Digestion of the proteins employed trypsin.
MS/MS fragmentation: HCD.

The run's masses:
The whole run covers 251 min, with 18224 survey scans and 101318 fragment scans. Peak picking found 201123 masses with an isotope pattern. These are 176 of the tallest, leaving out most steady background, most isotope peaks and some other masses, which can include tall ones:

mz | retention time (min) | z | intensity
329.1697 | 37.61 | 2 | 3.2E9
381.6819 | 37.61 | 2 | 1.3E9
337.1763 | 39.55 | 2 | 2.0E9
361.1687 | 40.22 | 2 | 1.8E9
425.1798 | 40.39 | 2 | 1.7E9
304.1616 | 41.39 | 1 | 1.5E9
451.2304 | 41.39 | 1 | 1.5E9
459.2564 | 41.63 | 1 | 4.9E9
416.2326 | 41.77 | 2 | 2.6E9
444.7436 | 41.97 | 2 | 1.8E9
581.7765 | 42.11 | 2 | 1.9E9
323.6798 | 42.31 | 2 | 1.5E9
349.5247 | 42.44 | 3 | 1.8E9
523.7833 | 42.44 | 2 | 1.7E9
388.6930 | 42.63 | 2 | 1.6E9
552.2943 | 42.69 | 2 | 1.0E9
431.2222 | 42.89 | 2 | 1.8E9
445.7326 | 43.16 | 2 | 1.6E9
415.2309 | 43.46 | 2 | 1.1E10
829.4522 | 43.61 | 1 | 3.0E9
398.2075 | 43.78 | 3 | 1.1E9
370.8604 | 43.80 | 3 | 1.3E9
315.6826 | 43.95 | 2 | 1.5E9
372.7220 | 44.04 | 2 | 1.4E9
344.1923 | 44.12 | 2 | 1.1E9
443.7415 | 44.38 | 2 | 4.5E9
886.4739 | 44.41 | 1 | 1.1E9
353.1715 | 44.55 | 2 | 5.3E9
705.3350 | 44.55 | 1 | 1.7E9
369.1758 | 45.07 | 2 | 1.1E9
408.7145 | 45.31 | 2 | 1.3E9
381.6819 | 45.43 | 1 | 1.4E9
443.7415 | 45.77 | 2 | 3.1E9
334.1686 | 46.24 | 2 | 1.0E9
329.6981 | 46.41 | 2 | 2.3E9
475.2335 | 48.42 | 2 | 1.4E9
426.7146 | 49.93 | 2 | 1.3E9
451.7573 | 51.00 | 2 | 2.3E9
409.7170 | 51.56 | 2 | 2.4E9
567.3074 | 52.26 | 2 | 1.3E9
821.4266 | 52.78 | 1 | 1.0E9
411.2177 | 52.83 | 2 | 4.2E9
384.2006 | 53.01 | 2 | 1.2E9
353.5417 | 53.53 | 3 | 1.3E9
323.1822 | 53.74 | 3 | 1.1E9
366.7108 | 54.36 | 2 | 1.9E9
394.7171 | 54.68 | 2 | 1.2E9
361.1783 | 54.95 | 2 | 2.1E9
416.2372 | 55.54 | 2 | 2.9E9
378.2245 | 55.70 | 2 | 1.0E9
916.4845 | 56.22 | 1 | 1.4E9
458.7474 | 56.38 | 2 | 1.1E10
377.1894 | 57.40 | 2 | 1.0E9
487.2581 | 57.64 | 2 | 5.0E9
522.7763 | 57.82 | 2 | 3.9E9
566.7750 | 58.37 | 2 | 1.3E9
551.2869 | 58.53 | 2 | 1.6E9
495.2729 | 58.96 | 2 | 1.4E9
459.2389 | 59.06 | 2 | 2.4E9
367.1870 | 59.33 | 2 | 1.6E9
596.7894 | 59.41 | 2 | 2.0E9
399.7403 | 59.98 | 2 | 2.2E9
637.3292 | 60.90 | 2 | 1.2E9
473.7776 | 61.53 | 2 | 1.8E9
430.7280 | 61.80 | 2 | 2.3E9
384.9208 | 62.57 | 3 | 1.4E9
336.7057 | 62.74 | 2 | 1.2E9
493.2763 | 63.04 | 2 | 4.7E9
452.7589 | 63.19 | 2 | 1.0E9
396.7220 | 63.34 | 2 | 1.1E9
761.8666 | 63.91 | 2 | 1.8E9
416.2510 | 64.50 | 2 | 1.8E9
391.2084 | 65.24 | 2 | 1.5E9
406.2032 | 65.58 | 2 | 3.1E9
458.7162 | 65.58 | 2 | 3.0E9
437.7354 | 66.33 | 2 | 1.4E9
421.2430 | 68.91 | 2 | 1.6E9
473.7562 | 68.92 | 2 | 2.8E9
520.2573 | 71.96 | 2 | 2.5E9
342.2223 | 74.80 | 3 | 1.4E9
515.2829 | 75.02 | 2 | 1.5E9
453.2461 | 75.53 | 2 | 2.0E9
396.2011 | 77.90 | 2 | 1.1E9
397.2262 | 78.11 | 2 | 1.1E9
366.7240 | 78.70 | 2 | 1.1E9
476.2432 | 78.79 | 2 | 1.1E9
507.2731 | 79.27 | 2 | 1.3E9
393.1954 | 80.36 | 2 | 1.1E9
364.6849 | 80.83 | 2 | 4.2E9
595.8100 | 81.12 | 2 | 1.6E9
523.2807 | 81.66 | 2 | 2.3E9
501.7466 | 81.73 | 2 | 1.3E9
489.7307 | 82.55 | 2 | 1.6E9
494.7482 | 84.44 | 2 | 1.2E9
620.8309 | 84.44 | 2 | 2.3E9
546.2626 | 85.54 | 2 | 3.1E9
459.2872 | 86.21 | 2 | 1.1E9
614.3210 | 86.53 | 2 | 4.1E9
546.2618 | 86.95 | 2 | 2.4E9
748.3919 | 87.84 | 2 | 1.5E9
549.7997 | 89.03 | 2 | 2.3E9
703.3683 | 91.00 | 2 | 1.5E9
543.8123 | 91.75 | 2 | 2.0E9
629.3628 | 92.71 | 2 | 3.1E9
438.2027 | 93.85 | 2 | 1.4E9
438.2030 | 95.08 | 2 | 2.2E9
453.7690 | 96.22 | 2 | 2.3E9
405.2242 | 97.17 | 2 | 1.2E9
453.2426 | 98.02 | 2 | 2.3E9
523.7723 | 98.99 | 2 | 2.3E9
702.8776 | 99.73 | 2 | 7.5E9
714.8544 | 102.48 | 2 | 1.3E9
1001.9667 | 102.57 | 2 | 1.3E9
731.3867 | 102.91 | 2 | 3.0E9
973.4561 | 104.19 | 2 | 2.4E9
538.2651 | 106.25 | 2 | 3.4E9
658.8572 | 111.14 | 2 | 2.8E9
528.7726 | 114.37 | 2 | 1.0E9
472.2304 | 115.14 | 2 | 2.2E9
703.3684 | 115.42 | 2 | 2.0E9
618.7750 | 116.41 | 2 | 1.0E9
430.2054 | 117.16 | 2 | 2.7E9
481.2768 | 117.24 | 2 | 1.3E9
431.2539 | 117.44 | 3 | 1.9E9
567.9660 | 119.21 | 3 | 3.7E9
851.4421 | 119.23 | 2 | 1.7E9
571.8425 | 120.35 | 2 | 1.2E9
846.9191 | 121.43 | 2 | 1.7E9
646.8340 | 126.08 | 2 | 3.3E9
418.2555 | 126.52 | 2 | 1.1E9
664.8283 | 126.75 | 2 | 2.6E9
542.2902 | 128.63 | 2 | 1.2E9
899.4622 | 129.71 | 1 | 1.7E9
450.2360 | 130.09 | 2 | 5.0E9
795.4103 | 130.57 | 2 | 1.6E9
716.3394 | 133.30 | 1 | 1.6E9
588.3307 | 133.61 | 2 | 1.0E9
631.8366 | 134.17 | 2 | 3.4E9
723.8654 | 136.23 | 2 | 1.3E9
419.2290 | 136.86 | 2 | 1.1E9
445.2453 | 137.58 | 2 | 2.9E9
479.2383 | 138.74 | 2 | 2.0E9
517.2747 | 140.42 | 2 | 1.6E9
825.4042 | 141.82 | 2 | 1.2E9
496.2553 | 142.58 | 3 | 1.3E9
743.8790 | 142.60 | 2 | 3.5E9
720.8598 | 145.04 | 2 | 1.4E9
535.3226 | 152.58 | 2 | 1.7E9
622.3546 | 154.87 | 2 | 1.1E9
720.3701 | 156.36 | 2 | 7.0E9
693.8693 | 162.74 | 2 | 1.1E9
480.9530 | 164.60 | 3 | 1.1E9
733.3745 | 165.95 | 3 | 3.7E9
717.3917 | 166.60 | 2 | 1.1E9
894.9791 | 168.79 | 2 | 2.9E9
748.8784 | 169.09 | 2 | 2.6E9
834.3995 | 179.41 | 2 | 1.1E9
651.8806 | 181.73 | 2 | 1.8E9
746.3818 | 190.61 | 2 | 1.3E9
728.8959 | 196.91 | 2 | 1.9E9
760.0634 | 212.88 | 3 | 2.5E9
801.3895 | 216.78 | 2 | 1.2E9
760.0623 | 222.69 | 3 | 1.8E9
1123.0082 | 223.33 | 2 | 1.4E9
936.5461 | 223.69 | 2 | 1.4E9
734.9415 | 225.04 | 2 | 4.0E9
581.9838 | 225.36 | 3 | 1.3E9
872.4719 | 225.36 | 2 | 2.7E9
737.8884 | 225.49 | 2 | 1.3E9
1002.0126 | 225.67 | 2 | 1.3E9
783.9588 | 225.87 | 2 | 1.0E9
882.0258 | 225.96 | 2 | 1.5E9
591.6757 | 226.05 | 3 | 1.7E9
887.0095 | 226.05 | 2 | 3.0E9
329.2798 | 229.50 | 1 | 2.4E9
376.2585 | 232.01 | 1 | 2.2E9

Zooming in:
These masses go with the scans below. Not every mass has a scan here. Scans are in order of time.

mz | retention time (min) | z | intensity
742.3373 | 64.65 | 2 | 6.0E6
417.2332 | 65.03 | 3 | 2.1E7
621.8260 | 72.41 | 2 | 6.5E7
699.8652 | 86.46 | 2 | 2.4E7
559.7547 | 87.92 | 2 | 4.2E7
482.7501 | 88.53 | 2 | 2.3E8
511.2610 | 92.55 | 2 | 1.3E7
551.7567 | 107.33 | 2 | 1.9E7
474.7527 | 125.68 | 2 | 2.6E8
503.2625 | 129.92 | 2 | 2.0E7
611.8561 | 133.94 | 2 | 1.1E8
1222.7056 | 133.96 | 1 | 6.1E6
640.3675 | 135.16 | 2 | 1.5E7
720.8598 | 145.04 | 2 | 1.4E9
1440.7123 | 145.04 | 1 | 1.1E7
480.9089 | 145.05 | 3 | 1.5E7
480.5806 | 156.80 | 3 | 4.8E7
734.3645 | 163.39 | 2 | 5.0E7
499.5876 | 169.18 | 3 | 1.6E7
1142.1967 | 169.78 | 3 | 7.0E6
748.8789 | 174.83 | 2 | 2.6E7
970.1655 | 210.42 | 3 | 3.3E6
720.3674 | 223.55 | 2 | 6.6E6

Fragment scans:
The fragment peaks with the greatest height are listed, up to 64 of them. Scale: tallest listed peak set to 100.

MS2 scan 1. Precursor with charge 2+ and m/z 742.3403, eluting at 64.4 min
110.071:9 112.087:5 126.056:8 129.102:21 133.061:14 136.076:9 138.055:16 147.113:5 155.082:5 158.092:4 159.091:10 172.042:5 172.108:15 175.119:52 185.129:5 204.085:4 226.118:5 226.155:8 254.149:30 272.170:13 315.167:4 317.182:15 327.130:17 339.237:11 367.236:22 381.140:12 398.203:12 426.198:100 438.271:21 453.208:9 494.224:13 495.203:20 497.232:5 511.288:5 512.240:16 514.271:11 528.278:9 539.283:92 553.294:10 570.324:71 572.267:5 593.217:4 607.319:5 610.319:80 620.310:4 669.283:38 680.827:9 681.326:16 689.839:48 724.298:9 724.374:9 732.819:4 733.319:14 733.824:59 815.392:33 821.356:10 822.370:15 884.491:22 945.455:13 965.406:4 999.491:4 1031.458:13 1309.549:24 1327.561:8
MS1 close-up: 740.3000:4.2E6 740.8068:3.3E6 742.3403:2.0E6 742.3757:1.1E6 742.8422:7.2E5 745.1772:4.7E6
Sequence: no confident match

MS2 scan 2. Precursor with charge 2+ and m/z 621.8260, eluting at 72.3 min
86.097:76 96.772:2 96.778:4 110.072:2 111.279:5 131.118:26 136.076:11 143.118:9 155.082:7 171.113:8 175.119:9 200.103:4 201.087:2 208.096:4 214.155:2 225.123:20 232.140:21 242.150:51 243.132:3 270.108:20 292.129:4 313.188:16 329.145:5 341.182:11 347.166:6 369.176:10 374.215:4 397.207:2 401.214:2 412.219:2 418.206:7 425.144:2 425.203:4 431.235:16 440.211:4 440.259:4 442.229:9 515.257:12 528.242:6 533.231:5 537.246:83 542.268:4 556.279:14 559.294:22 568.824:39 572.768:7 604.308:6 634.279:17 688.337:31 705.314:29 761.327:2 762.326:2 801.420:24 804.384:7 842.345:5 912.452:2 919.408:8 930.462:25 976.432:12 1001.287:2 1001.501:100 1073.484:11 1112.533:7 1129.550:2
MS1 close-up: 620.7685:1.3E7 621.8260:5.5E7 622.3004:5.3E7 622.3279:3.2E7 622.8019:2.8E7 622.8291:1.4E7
Sequence: LQAELEQGGAAR
Conf.: 0.99
Next best: -
Peak annotations: 86.097 L/I immonium, 175.119 y1, 200.103 QA internal, 201.087 AE internal, 214.155 a2, 225.123 b2-NH3, 242.150 b2, 243.132 EL internal, 313.188 b3, 329.145 QAE internal, 374.215 y4, 401.214 y8++, 425.203 b4-NH3, 431.235 y5, 442.229 b4, 542.268 y6-NH3, 556.279 y11-H2O++, 559.294 y6, 688.337 y7, 801.420 y8, 912.452 y9-H2O, 930.462 y9, 1001.501 y10, 1112.533 y11-NH3, 1129.550 y11
Another precursor seems to contribute: VAPGDVATDADGR, 2+, precursor 622.30. Ions: 171.113 b2, 232.140 y2, 347.166 y3, 418.206 y4, 440.211 b5, 533.231 y5, 634.279 y6, 705.314 y7, 804.384 y8, 919.408 y9, 976.432 y10, 1073.484 y11

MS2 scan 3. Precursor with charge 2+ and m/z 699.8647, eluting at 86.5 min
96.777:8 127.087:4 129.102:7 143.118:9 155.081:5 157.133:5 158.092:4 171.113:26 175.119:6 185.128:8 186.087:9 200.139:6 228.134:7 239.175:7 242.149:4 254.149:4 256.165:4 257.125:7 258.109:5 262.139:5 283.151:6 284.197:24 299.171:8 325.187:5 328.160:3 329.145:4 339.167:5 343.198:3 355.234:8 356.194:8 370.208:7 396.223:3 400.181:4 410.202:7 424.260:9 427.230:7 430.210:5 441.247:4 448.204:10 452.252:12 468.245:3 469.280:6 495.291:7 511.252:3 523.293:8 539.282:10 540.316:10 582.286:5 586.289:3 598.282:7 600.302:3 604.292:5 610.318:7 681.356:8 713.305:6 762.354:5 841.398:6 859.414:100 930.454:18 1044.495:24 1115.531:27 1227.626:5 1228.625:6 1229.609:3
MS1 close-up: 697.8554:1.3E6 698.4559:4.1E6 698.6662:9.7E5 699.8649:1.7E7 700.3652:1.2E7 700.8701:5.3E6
Sequence: VAIANAPGTGVADDK
Conf.: 0.99
Next best: -
Peak annotations: 127.087 PG-CO internal, 129.102 y1-H2O, 143.118 a2, 155.081 PG internal, 157.133 AI-CO internal, 158.092 AN-CO internal, 171.113 b2, 185.128 AI internal, 186.087 AN internal, 228.134 GVA internal, 256.165 AIA internal, 257.125 ANA internal, 262.139 y2, 284.197 b3, 299.171 IAN internal, 355.234 b4, 370.208 AIAN internal, 430.210 y9++, 448.204 y4, 452.252 b5-NH3, 469.280 b5, 523.293 b6-NH3, 540.316 b6, 586.289 y6-H2O, 604.292 y6, 762.354 y8, 841.398 y9-H2O, 859.414 y9, 930.454 y10, 1044.495 y11, 1115.531 y12, 1228.625 y13

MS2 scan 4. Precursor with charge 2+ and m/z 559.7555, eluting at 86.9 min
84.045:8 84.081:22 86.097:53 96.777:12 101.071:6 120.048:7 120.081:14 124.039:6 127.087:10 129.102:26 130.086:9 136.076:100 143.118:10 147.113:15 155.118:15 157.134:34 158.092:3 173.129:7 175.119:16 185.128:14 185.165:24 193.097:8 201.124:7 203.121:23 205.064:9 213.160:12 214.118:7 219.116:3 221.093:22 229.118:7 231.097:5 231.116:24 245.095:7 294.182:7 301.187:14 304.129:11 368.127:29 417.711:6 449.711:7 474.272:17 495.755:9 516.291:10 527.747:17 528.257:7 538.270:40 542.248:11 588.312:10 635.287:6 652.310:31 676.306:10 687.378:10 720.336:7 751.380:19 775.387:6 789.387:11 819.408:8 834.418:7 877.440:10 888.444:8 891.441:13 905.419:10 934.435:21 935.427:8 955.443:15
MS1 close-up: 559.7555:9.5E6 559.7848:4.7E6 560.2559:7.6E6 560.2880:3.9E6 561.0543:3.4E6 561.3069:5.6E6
Sequence: YGM[Oxidation]VNPM[Oxidation]FK
Conf.: 0.99
Next best: -
Peak annotations: 84.081 K-NH3 immonium, 120.081 F immonium, 129.102 y1-H2O, 130.086 y1-NH3, 136.076 Y immonium, 147.113 y1, 193.097 a2, 221.093 b2, 294.182 y2, 304.129 b3-CH4SO, 368.127 b3, 417.711 y7-CH4SO++, 449.711 y7++, 474.272 y4-CH4SO, 538.270 y4, 588.312 y5-CH4SO, 635.287 y5-NH3, 652.310 y5, 687.378 y6-CH4SO, 751.380 y6, 834.418 y7-CH4SO, 891.441 y8-CH4SO, 955.443 y8

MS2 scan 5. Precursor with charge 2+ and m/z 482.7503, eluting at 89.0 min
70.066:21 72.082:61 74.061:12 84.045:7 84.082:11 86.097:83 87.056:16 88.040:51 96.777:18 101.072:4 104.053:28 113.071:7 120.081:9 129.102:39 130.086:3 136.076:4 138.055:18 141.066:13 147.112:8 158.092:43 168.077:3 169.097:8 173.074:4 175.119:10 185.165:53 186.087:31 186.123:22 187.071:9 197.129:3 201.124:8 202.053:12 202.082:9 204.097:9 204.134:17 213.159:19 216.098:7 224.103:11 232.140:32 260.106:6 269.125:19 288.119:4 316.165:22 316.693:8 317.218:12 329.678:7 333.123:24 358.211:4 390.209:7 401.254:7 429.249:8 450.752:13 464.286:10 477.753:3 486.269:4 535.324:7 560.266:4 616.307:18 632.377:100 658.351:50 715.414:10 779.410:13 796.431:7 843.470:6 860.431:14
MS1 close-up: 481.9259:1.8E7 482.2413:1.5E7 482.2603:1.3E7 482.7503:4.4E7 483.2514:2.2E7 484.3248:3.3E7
Sequence: NAM[Oxidation]PAFLGK
Conf.: 0.99
Next best: -
Peak annotations: 70.066 P immonium, 84.082 K-NH3 immonium, 86.097 L/I immonium, 87.056 a1, 104.053 M immonium, 120.081 F immonium, 129.102 y1-H2O, 130.086 y1-NH3, 147.112 y1, 158.092 a2, 168.077 b2-H2O, 186.087 b2, 186.123 y2-H2O, 204.134 y2, 269.125 b3-CH4SO, 316.165 PAF internal, 316.693 y6++, 317.218 y3, 333.123 b3, 358.211 y7-CH4SO++, 390.209 y7++, 429.249 PAFL internal, 450.752 precursor-CH4SO++, 464.286 y4, 486.269 PAFLG internal, 535.324 y5, 632.377 y6, 715.414 y7-CH4SO, 779.410 y7

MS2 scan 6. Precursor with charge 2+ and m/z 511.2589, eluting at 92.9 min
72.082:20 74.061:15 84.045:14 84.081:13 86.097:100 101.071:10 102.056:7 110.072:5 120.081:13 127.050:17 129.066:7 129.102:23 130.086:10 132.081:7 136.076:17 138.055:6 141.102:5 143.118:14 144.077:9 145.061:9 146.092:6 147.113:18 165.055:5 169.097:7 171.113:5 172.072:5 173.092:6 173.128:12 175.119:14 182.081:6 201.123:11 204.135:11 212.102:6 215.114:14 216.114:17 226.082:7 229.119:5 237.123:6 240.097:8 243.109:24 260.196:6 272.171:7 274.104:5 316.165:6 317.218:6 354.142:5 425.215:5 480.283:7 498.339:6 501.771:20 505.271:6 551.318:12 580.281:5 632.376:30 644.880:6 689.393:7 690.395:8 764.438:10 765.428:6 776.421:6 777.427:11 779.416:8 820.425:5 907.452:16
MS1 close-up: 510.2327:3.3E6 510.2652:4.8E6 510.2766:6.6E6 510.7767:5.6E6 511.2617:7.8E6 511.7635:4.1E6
Against scan 5, the neutral mass is about 57.02 Da heavier. Shared peaks include that scan's y1, y2, y3, y6 and y7. Moved by the same mass: that scan's b2 to 243.109.
Sequence: [Carbamidomethyl]-NAM[Oxidation]PAFLGK
Conf.: 0.85
Next best: something unlisted, probability 0.15
Peak annotations: 84.081 K-NH3 immonium, 86.097 L/I immonium, 120.081 F immonium, 129.102 y1-H2O, 130.086 y1-NH3, 144.077 a1, 147.113 y1, 172.072 b1, 204.135 y2, 215.114 a2, 226.082 b2-NH3, 243.109 b2, 316.165 PAF internal, 317.218 y3, 632.376 y6, 779.416 y7

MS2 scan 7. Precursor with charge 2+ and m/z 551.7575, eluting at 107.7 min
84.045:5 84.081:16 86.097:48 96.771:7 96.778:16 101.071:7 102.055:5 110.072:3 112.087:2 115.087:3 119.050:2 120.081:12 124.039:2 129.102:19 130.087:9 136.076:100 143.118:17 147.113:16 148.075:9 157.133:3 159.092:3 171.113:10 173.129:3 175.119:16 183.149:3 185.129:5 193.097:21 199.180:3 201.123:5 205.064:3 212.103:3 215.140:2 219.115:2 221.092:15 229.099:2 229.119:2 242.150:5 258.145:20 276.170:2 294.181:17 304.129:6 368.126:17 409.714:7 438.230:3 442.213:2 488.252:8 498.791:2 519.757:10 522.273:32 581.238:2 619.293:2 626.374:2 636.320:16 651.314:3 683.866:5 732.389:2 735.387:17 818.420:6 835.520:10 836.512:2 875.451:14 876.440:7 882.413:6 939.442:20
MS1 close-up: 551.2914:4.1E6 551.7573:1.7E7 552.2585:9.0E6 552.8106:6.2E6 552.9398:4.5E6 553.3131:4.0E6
Against scan 4, the neutral mass is about 16.00 Da lighter. Shared peaks include scan 4's b2, b3, y1 and y2. Shifted by that mass: that scan's y4 to 522.273, y5 to 636.320, y6 to 735.387, y8 to 939.442.
Sequence: YGM[Oxidation]VNPMFK
Conf.: 0.99
Next best: -
Peak annotations: 84.081 K-NH3 immonium, 120.081 F immonium, 129.102 y1-H2O, 130.087 y1-NH3, 136.076 Y immonium, 147.113 y1, 193.097 a2, 205.064 GM[Oxidation] internal, 212.103 NP internal, 221.092 b2, 229.099 PM internal, 276.170 y2-H2O, 294.181 y2, 304.129 b3-CH4SO, 368.126 b3, 442.213 VNPM internal, 519.757 precursor-CH4SO++, 522.273 y4, 581.238 b5, 619.293 y5-NH3, 636.320 y5, 735.387 y6, 818.420 y7-CH4SO, 882.413 y7, 939.442 y8

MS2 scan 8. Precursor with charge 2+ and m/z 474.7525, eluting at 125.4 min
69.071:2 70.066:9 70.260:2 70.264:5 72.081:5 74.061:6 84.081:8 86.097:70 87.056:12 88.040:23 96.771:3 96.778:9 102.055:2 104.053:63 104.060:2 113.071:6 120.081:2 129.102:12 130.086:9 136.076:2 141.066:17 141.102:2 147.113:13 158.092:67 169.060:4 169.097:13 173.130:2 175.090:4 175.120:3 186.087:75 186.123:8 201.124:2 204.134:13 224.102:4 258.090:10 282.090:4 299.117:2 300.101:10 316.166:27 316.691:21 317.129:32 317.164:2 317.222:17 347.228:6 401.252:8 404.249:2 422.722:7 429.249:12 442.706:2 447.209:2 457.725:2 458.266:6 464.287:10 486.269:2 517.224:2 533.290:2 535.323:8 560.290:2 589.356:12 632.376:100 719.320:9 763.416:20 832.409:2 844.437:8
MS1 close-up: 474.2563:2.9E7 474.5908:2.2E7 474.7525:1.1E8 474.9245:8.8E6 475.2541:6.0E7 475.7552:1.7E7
Compared with scan 5, the neutral mass is about 16.00 Da lighter. Recurring here: scan 5's b2, y1, y2, y3, y4, y5, y6 and y6++. Moved by the same mass: that scan's b3 to 317.129, y7 to 763.416.
Sequence: NAMPAFLGK
Conf.: 0.99
Next best: -
Peak annotations: 70.066 P immonium, 84.081 K-NH3 immonium, 86.097 L/I immonium, 87.056 a1, 104.053 M immonium, 120.081 F immonium, 129.102 y1-H2O, 130.086 y1-NH3, 141.102 PA-CO internal, 147.113 y1, 158.092 a2, 169.060 b2-NH3, 169.097 PA internal, 186.087 b2, 186.123 y2-H2O, 204.134 y2, 299.117 b3-H2O, 300.101 b3-NH3, 316.166 PAF internal, 316.691 y6++, 317.129 b3, 317.222 y3, 429.249 PAFL internal, 447.209 MPAF internal, 464.287 y4, 486.269 PAFLG internal, 535.323 y5, 632.376 y6, 763.416 y7

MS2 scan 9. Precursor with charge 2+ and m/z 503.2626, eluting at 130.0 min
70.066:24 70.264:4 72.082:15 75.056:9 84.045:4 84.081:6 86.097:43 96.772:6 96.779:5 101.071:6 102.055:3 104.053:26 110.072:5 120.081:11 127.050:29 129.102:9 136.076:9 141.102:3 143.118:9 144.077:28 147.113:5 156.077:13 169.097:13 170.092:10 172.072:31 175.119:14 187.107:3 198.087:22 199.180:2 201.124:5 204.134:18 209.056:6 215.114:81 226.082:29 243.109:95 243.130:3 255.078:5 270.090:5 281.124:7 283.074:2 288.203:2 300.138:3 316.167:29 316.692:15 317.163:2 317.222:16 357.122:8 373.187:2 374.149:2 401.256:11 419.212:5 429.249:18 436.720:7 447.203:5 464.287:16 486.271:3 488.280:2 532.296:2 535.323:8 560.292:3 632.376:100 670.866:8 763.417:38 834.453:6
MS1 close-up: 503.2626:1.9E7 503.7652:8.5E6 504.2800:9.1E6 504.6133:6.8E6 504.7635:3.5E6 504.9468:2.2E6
Compared with scan 8, the neutral mass is about 57.02 Da heavier. Shared peaks include scan 8's y1, y2, y3, y4, y5, y6, y6++ and y7. Shifted by that mass: that scan's b2 to 243.109, b3 to 374.149.
Sequence: [Carbamidomethyl]-NAMPAFLGK
Conf.: 0.75
Next best: something unlisted, probability 0.25
Peak annotations: 70.066 P immonium, 84.081 K-NH3 immonium, 86.097 L/I immonium, 104.053 M immonium, 120.081 F immonium, 129.102 y1-H2O, 141.102 PA-CO internal, 144.077 a1, 147.113 y1, 169.097 PA internal, 172.072 b1, 187.107 y2-NH3, 204.134 y2, 215.114 a2, 226.082 b2-NH3, 243.109 b2, 300.138 AMP internal, 316.167 PAF internal, 316.692 y6++, 317.222 y3, 357.122 b3-NH3, 374.149 b3, 429.249 PAFL internal, 447.203 MPAF internal, 464.287 y4, 486.271 PAFLG internal, 535.323 y5, 632.376 y6, 763.417 y7, 834.453 y8

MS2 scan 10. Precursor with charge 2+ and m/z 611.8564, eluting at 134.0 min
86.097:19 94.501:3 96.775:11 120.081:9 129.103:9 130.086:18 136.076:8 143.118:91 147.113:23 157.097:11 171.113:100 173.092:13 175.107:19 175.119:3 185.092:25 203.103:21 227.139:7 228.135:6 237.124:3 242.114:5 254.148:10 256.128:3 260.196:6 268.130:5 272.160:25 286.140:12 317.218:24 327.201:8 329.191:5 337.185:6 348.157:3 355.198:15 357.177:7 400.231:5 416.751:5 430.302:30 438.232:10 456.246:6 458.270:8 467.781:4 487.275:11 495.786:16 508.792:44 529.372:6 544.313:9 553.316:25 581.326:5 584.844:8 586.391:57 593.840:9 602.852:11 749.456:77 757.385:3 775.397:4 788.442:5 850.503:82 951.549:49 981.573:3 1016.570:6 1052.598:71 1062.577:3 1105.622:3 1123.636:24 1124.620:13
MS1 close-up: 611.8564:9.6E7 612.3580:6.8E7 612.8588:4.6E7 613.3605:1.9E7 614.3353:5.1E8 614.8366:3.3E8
Sequence: VATTTYGVLGIK
Conf.: 0.99
Next best: -
Peak annotations: 86.097 L/I immonium, 129.103 y1-H2O, 130.086 y1-NH3, 136.076 Y immonium, 143.118 a2, 147.113 y1, 157.097 GV internal, 171.113 b2, 173.092 AT internal, 175.107 TT-CO internal, 185.092 TT-H2O internal, 203.103 TT internal, 254.148 b3-H2O, 260.196 y2, 272.160 b3, 317.218 y3, 327.201 GVLG internal, 355.198 b4-H2O, 416.751 y8-H2O++, 430.302 y4, 456.246 b5-H2O, 529.372 y5, 553.316 y11-H2O++, 586.391 y6, 602.852 precursor-H2O++, 749.456 y7, 775.397 b8-H2O, 850.503 y8, 951.549 y9, 1052.598 y10, 1105.622 y11-H2O, 1123.636 y11

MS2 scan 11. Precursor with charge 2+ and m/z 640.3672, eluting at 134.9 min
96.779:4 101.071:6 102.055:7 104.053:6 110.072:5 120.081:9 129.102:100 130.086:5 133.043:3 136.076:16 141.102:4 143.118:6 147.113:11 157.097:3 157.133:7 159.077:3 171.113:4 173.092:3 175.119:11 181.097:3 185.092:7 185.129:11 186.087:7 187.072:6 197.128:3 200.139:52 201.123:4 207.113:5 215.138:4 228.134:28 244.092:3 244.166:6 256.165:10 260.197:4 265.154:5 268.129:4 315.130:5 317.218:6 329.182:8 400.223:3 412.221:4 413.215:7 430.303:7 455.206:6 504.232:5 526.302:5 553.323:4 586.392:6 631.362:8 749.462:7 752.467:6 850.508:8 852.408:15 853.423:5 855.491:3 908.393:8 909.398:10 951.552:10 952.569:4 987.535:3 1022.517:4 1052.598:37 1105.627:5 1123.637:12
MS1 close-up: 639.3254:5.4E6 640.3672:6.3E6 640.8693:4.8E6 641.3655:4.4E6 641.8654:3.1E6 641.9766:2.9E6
Against scan 10, the neutral mass is about 57.02 Da heavier. Shared peaks include scan 10's y3, y4, y6, y7, y8, y9, y10 and y11. Shifted by that mass: scan 10's b2 to 228.134, b3 to 329.182.
Sequence: [Carbamidomethyl]-VATTTYGVLGIK
Conf.: 0.85
Next best: something unlisted, probability 0.15
Peak annotations: 129.102 a1, 130.086 y1-NH3, 136.076 Y immonium, 143.118 LG-CO internal, 147.113 y1, 157.097 b1, 171.113 LG internal, 173.092 AT internal, 200.139 a2, 228.134 b2, 260.197 y2, 317.218 y3, 329.182 b3, 412.221 b4-H2O, 430.303 y4, 586.392 y6, 631.362 precursor-H2O++, 749.462 y7, 850.508 y8, 951.552 y9, 1052.598 y10, 1105.627 y11-H2O, 1123.637 y11

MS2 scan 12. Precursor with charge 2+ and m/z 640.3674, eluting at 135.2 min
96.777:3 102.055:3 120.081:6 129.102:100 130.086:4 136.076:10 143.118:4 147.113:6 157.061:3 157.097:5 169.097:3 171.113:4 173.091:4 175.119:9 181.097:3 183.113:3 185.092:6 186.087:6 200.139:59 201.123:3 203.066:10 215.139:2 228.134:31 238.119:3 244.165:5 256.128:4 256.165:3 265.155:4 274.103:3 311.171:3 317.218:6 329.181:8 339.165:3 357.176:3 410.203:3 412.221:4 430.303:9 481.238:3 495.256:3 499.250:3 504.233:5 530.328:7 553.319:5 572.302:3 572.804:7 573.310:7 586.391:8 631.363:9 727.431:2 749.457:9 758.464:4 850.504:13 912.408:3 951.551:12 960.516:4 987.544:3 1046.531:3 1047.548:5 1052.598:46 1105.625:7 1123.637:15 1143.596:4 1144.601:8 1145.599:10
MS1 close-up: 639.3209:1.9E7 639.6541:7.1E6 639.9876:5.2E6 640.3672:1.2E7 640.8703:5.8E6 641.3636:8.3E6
The same precursor as scan 11 and at about the same time. Recurring here: scan 11's y3, y4, y6, y7, y8, y9, y10 and y11.
Sequence: [Carbamidomethyl]-VATTTYGVLGIK
Conf.: 0.85
Next best: something unlisted, probability 0.15
Peak annotations: 129.102 a1, 130.086 y1-NH3, 136.076 Y immonium, 143.118 LG-CO internal, 147.113 y1, 157.097 b1, 171.113 LG internal, 173.091 AT internal, 200.139 a2, 228.134 b2, 311.171 b3-H2O, 317.218 y3, 329.181 b3, 412.221 b4-H2O, 430.303 y4, 553.319 y11-H2O++, 586.391 y6, 631.363 precursor-H2O++, 749.457 y7, 850.504 y8, 951.551 y9, 1052.598 y10, 1105.625 y11-H2O, 1123.637 y11

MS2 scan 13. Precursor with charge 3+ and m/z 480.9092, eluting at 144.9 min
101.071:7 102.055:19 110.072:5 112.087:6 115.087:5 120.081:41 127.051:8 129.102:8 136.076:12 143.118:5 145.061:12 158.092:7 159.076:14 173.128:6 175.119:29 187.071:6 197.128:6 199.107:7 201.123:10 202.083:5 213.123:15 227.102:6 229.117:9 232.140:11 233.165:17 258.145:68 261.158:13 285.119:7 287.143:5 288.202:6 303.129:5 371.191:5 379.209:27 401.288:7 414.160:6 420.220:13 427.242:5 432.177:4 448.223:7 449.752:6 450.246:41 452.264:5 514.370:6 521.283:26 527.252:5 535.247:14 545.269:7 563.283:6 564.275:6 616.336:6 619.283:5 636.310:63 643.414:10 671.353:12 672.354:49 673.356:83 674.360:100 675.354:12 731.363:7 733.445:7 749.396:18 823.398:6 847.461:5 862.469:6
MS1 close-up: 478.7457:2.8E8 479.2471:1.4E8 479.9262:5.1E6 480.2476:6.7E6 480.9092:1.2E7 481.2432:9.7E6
Sequence: FLSNTELN[Deamidated]AAFGR
Conf.: 0.99
Next best: -
Peak annotations: 102.055 E immonium, 112.087 R-NH3 immonium, 120.081 F immonium, 158.092 y1-NH3, 175.119 y1, 232.140 y2, 233.165 a2, 261.158 b2, 285.119 SNT-H2O internal, 303.129 SNT internal, 371.191 LN[Deamidated]AA internal, 379.209 y3, 450.246 y4, 521.283 y5, 545.269 b5-H2O, 563.283 b5, 619.283 y6-NH3, 636.310 y6, 749.396 y7

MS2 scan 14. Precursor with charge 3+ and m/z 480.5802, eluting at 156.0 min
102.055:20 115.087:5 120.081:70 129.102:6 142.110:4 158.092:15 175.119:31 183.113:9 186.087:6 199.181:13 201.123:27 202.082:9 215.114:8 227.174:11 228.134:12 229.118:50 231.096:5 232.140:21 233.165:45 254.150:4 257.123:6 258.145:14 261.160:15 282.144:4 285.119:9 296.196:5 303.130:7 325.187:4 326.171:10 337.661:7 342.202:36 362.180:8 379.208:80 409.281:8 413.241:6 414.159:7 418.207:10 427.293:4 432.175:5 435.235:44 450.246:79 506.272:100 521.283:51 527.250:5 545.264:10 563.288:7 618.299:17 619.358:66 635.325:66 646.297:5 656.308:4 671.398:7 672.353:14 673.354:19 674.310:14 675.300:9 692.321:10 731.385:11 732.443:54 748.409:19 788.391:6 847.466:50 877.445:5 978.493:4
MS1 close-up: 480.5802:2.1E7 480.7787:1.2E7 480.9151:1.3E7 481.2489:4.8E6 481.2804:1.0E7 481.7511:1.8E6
Against scan 13, the neutral mass is about 0.99 Da lighter. Recurring here: scan 13's b2, b5, y1, y2, y3, y4 and y5. Shifted by that mass: scan 13's y6 to 635.325, y7 to 748.409.
Sequence: FLSNTELNAAFGR
Conf.: 0.99
Next best: -
Peak annotations: 102.055 E immonium, 120.081 F immonium, 158.092 y1-NH3, 175.119 y1, 183.113 LS-H2O internal, 186.087 NA internal, 201.123 LS internal, 202.082 SN internal, 215.114 y2-NH3, 228.134 LN internal, 231.096 TE internal, 232.140 y2, 233.165 a2, 257.123 NAA internal, 261.160 b2, 285.119 SNT-H2O internal, 303.130 SNT internal, 362.180 y3-NH3, 379.208 y3, 432.175 SNTE internal, 450.246 y4, 521.283 y5, 563.288 b5, 618.299 y6-NH3, 635.325 y6, 674.310 b6-H2O, 675.300 b6-NH3, 692.321 b6, 731.385 y7-NH3, 748.409 y7, 877.445 y8, 978.493 y9

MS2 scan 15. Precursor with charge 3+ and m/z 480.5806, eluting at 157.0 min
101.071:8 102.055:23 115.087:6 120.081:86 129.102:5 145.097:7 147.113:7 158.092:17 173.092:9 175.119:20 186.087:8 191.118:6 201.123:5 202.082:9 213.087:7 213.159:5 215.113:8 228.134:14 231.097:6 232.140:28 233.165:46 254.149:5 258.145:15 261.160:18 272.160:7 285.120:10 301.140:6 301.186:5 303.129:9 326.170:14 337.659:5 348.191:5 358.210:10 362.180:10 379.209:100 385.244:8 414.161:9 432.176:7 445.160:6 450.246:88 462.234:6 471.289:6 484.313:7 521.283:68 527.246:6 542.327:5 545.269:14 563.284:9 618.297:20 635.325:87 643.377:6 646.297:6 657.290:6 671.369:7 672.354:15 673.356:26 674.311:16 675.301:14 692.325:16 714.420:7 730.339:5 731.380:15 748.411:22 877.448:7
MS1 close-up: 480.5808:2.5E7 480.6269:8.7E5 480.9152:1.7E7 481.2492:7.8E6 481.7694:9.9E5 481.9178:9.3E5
Same precursor as scan 14. Recurring here: scan 14's y1, y2, y3, y4, y5, y6, y7 and y8.
Sequence: FLSNTELNAAFGR
Conf.: 0.99
Next best: -
Peak annotations: 102.055 E immonium, 120.081 F immonium, 158.092 y1-NH3, 175.119 y1, 186.087 NA internal, 201.123 LS internal, 202.082 SN internal, 213.087 TE-H2O internal, 215.113 y2-NH3, 228.134 LN internal, 231.097 TE internal, 232.140 y2, 233.165 a2, 261.160 b2, 285.120 SNT-H2O internal, 303.129 SNT internal, 348.191 b3, 362.180 y3-NH3, 379.209 y3, 450.246 y4, 462.234 b4, 521.283 y5, 545.269 b5-H2O, 563.284 b5, 618.297 y6-NH3, 635.325 y6, 674.311 b6-H2O, 675.301 b6-NH3, 692.325 b6, 731.380 y7-NH3, 748.411 y7, 877.448 y8

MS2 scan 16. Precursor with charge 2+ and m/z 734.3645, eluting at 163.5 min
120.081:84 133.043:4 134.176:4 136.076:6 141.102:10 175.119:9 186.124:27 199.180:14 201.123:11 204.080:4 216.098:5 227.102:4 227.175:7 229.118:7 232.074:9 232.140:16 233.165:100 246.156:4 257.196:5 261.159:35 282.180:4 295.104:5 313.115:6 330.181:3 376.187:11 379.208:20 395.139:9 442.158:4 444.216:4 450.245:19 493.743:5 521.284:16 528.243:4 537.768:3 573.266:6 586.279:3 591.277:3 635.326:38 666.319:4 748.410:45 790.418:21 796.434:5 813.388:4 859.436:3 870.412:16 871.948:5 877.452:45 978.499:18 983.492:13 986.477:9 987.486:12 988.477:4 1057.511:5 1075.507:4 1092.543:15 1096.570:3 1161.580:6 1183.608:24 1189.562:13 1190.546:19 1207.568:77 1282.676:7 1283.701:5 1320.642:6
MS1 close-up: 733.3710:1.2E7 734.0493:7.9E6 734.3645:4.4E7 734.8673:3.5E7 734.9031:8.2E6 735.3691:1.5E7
Against scan 15, the neutral mass is about 27.99 Da heavier. The peaks in common include that scan's y1, y2, y3, y4, y5, y6, y7 and y8. Shifted by that mass: that scan's b3 to 376.187, b5 to 591.277.
Sequence: FLS[Formyl]NTELNAAFGR
Conf.: 0.90
Next best: -
Peak annotations: 120.081 F immonium, 175.119 y1, 201.123 LS[Formyl]-CO internal, 216.098 NT internal, 229.118 LS[Formyl] internal, 232.140 y2, 233.165 a2, 261.159 b2, 376.187 b3, 379.208 y3, 450.245 y4, 521.284 y5, 537.768 y10-H2O++, 573.266 b5-H2O, 591.277 b5, 635.326 y6, 748.410 y7, 859.436 y8-H2O, 877.452 y8, 978.499 y9, 1075.507 y10-NH3, 1092.543 y10, 1189.562 y11-H2O, 1190.546 y11-NH3, 1207.568 y11, 1320.642 y12

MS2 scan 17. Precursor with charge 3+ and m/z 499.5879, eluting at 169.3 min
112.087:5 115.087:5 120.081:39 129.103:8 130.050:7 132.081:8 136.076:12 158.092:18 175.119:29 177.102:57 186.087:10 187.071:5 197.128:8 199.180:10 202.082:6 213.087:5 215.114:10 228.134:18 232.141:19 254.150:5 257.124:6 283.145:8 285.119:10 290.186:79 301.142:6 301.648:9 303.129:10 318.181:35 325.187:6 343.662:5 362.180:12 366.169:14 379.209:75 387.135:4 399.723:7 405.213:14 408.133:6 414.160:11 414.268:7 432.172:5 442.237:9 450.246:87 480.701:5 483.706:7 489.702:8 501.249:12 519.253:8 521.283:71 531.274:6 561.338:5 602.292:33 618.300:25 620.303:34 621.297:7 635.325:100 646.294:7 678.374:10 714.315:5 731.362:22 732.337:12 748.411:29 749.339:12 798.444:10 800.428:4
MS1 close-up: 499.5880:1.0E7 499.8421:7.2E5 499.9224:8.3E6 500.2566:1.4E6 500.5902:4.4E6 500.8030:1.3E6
Against scan 15, this peptide measures about 57.02 Da heavier. Recurring here: scan 15's y1, y2, y3, y4, y5, y6 and y7. Moved by the same mass: that scan's b2 to 318.181, b3 to 405.213, b4 to 519.253, b5 to 620.303, b6 to 749.339.
Sequence: [Carbamidomethyl]-FLSNTELNAAFGR
Conf.: 0.75
Next best: something unlisted, probability 0.25
Peak annotations: 112.087 R-NH3 immonium, 120.081 F immonium, 158.092 y1-NH3, 175.119 y1, 177.102 a1, 186.087 NA internal, 202.082 SN internal, 215.114 y2-NH3, 228.134 LN internal, 232.141 y2, 257.124 NAA internal, 285.119 SNT-H2O internal, 290.186 a2, 303.129 SNT internal, 318.181 b2, 362.180 y3-NH3, 379.209 y3, 405.213 b3, 432.172 SNTE internal, 450.246 y4, 501.249 b4-H2O, 519.253 b4, 521.283 y5, 602.292 b5-H2O, 618.300 y6-NH3, 620.303 b5, 635.325 y6, 748.411 y7, 749.339 b6

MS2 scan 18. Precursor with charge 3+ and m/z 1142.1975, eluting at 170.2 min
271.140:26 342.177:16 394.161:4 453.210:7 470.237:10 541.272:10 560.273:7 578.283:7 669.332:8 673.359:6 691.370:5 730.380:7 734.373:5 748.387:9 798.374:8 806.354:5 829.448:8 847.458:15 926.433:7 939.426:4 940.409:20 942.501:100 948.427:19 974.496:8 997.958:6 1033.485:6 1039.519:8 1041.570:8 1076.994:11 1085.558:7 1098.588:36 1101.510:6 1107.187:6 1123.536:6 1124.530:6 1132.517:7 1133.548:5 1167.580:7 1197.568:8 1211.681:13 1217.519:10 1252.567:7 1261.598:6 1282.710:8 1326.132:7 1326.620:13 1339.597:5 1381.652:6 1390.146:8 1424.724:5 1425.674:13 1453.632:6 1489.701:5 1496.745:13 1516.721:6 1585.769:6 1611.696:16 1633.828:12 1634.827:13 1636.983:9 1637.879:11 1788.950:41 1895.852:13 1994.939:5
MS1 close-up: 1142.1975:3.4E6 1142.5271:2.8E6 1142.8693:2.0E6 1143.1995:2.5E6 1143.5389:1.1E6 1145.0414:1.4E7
Sequence: no reliable match

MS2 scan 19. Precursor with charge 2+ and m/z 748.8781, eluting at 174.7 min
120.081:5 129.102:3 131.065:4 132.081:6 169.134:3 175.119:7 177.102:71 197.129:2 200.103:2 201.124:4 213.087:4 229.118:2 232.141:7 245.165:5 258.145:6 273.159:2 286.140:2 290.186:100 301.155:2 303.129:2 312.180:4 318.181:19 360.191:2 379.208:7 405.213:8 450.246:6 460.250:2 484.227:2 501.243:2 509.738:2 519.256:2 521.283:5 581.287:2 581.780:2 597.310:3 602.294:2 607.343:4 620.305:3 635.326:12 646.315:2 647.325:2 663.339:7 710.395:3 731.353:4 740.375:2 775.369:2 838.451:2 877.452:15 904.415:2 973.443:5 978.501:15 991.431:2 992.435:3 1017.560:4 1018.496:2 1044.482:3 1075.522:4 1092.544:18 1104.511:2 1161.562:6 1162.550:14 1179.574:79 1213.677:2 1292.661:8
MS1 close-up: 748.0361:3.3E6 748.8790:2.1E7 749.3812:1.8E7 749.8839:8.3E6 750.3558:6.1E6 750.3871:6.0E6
Compared with scan 15, this peptide measures about 57.02 Da heavier. Recurring here: that scan's y1, y2, y3, y4, y5, y6 and y8. Moved by the same mass: scan 15's b2 to 318.181, b3 to 405.213, b4 to 519.256, b5 to 620.305.
Sequence: [Carbamidomethyl]-FLSNTELNAAFGR
Conf.: 0.80
Next best: something unlisted, probability 0.20
Peak annotations: 120.081 F immonium, 175.119 y1, 177.102 a1, 201.124 LS internal, 232.141 y2, 290.186 a2, 303.129 SNT internal, 318.181 b2, 379.208 y3, 405.213 b3, 450.246 y4, 501.243 b4-H2O, 519.256 b4, 521.283 y5, 581.287 y11-H2O++, 581.780 y11-NH3++, 602.294 b5-H2O, 620.305 b5, 635.326 y6, 877.452 y8, 978.501 y9, 1075.522 y10-NH3, 1092.544 y10, 1161.562 y11-H2O, 1162.550 y11-NH3, 1179.574 y11, 1292.661 y12

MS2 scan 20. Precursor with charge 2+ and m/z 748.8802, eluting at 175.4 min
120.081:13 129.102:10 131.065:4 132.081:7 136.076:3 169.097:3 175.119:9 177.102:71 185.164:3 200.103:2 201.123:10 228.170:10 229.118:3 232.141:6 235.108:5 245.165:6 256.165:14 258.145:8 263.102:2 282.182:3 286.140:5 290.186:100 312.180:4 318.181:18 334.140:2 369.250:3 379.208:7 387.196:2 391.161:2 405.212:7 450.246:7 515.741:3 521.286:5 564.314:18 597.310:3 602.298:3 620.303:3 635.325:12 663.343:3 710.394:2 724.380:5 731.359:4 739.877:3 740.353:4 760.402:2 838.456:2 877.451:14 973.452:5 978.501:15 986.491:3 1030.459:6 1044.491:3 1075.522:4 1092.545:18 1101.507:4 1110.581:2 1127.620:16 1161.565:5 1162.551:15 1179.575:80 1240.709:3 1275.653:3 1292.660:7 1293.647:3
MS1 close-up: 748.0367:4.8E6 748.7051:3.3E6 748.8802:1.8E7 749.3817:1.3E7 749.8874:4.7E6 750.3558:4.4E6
Relative to scan 15, this peptide measures about 57.03 Da heavier. The peaks in common include scan 15's y1, y2, y3, y4, y5, y6 and y8. Moved by the same mass: scan 15's b2 to 318.181, b3 to 405.212, b5 to 620.303.
Sequence: [Carbamidomethyl]-FLSNTELNAAFGR
Conf.: 0.80
Next best: something unlisted, probability 0.20
Peak annotations: 120.081 F immonium, 175.119 y1, 177.102 a1, 201.123 LS internal, 232.141 y2, 290.186 a2, 318.181 b2, 379.208 y3, 405.212 b3, 450.246 y4, 521.286 y5, 602.298 b5-H2O, 620.303 b5, 635.325 y6, 739.877 precursor-H2O++, 877.451 y8, 978.501 y9, 1075.522 y10-NH3, 1092.545 y10, 1161.565 y11-H2O, 1162.551 y11-NH3, 1179.575 y11, 1292.660 y12

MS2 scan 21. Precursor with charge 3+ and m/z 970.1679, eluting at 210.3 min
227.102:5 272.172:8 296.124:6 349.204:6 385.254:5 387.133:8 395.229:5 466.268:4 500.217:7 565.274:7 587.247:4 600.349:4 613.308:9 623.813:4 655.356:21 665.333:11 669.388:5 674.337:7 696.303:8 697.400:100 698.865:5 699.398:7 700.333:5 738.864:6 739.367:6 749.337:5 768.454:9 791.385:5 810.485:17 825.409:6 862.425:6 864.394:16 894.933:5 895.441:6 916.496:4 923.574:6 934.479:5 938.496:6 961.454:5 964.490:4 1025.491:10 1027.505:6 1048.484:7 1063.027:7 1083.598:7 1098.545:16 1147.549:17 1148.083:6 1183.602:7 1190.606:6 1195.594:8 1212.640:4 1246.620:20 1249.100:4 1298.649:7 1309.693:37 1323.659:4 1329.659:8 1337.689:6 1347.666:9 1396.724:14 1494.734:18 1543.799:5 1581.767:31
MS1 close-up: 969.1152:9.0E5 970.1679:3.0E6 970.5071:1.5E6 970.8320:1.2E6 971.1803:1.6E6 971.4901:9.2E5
Sequence: TPLTEAVAAADSQGRFLSNTELNAAFGR picked at isotope +1
Conf.: 0.90
Next best: -
Peak annotations: 395.229 b4-H2O, 934.479 y17++, 1027.505 y19++, 1063.027 y20++, 1098.545 y21++, 1148.083 y22++, 1183.602 y23++, 1298.649 y25++, 1329.659 b26-H2O++

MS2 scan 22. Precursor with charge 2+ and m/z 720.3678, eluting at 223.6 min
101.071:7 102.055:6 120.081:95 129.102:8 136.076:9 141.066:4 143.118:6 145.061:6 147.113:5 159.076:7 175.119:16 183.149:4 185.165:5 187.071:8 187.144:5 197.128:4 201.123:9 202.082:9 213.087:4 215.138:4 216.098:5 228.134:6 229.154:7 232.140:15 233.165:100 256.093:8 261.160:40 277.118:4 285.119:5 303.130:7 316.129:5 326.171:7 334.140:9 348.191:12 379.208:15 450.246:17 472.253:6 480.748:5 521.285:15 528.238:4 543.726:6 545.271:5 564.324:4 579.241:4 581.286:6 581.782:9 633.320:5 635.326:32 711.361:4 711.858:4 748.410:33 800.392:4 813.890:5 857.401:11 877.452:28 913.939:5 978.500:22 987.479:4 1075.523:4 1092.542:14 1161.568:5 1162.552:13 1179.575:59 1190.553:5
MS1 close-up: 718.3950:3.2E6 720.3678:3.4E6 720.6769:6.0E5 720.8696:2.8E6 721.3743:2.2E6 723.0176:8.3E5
The same neutral mass as scan 15, at another charge, but 67 min later. The peaks in common include that scan's y1, y2, y3, y4, y5, y6, y7 and y8.
Sequence: FLSNTELNAAFGR
Conf.: 0.99
Next best: -
Peak annotations: 102.055 E immonium, 120.081 F immonium, 175.119 y1, 201.123 LS internal, 202.082 SN internal, 216.098 NT internal, 228.134 LN internal, 232.140 y2, 233.165 a2, 261.160 b2, 285.119 SNT-H2O internal, 303.130 SNT internal, 348.191 b3, 379.208 y3, 450.246 y4, 480.748 y9-H2O++, 521.285 y5, 545.271 b5-H2O, 581.286 y11-H2O++, 581.782 y11-NH3++, 635.326 y6, 711.361 precursor-H2O++, 711.858 precursor-NH3++, 748.410 y7, 877.452 y8, 978.500 y9, 1075.523 y10-NH3, 1092.542 y10, 1161.568 y11-H2O, 1162.552 y11-NH3, 1179.575 y11

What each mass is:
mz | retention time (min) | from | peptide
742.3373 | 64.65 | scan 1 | unlabelled
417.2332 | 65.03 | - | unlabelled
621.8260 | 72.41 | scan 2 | LQAELEQGGAAR
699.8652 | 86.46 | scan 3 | VAIANAPGTGVADDK
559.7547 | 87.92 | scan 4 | YGM[Oxidation]VNPM[Oxidation]FK
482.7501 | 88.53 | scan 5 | NAM[Oxidation]PAFLGK
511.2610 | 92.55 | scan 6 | [Carbamidomethyl]-NAM[Oxidation]PAFLGK
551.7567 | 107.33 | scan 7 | YGM[Oxidation]VNPMFK
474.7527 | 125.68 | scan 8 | NAMPAFLGK
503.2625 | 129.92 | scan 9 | [Carbamidomethyl]-NAMPAFLGK (uncertain)
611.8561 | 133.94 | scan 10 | VATTTYGVLGIK
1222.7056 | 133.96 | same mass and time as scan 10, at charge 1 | VATTTYGVLGIK
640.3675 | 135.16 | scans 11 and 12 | [Carbamidomethyl]-VATTTYGVLGIK
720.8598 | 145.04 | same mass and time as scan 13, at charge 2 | FLSNTELN[Deamidated]AAFGR
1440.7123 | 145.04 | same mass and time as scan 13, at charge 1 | FLSNTELN[Deamidated]AAFGR
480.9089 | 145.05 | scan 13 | FLSNTELN[Deamidated]AAFGR
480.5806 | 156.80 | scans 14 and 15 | FLSNTELNAAFGR
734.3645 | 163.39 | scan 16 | FLS[Formyl]NTELNAAFGR
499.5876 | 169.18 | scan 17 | [Carbamidomethyl]-FLSNTELNAAFGR (uncertain)
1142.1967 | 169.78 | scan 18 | unlabelled
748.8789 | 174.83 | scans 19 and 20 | [Carbamidomethyl]-FLSNTELNAAFGR (uncertain)
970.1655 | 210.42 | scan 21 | TPLTEAVAAADSQGRFLSNTELNAAFGR picked at isotope +1
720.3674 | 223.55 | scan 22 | FLSNTELNAAFGR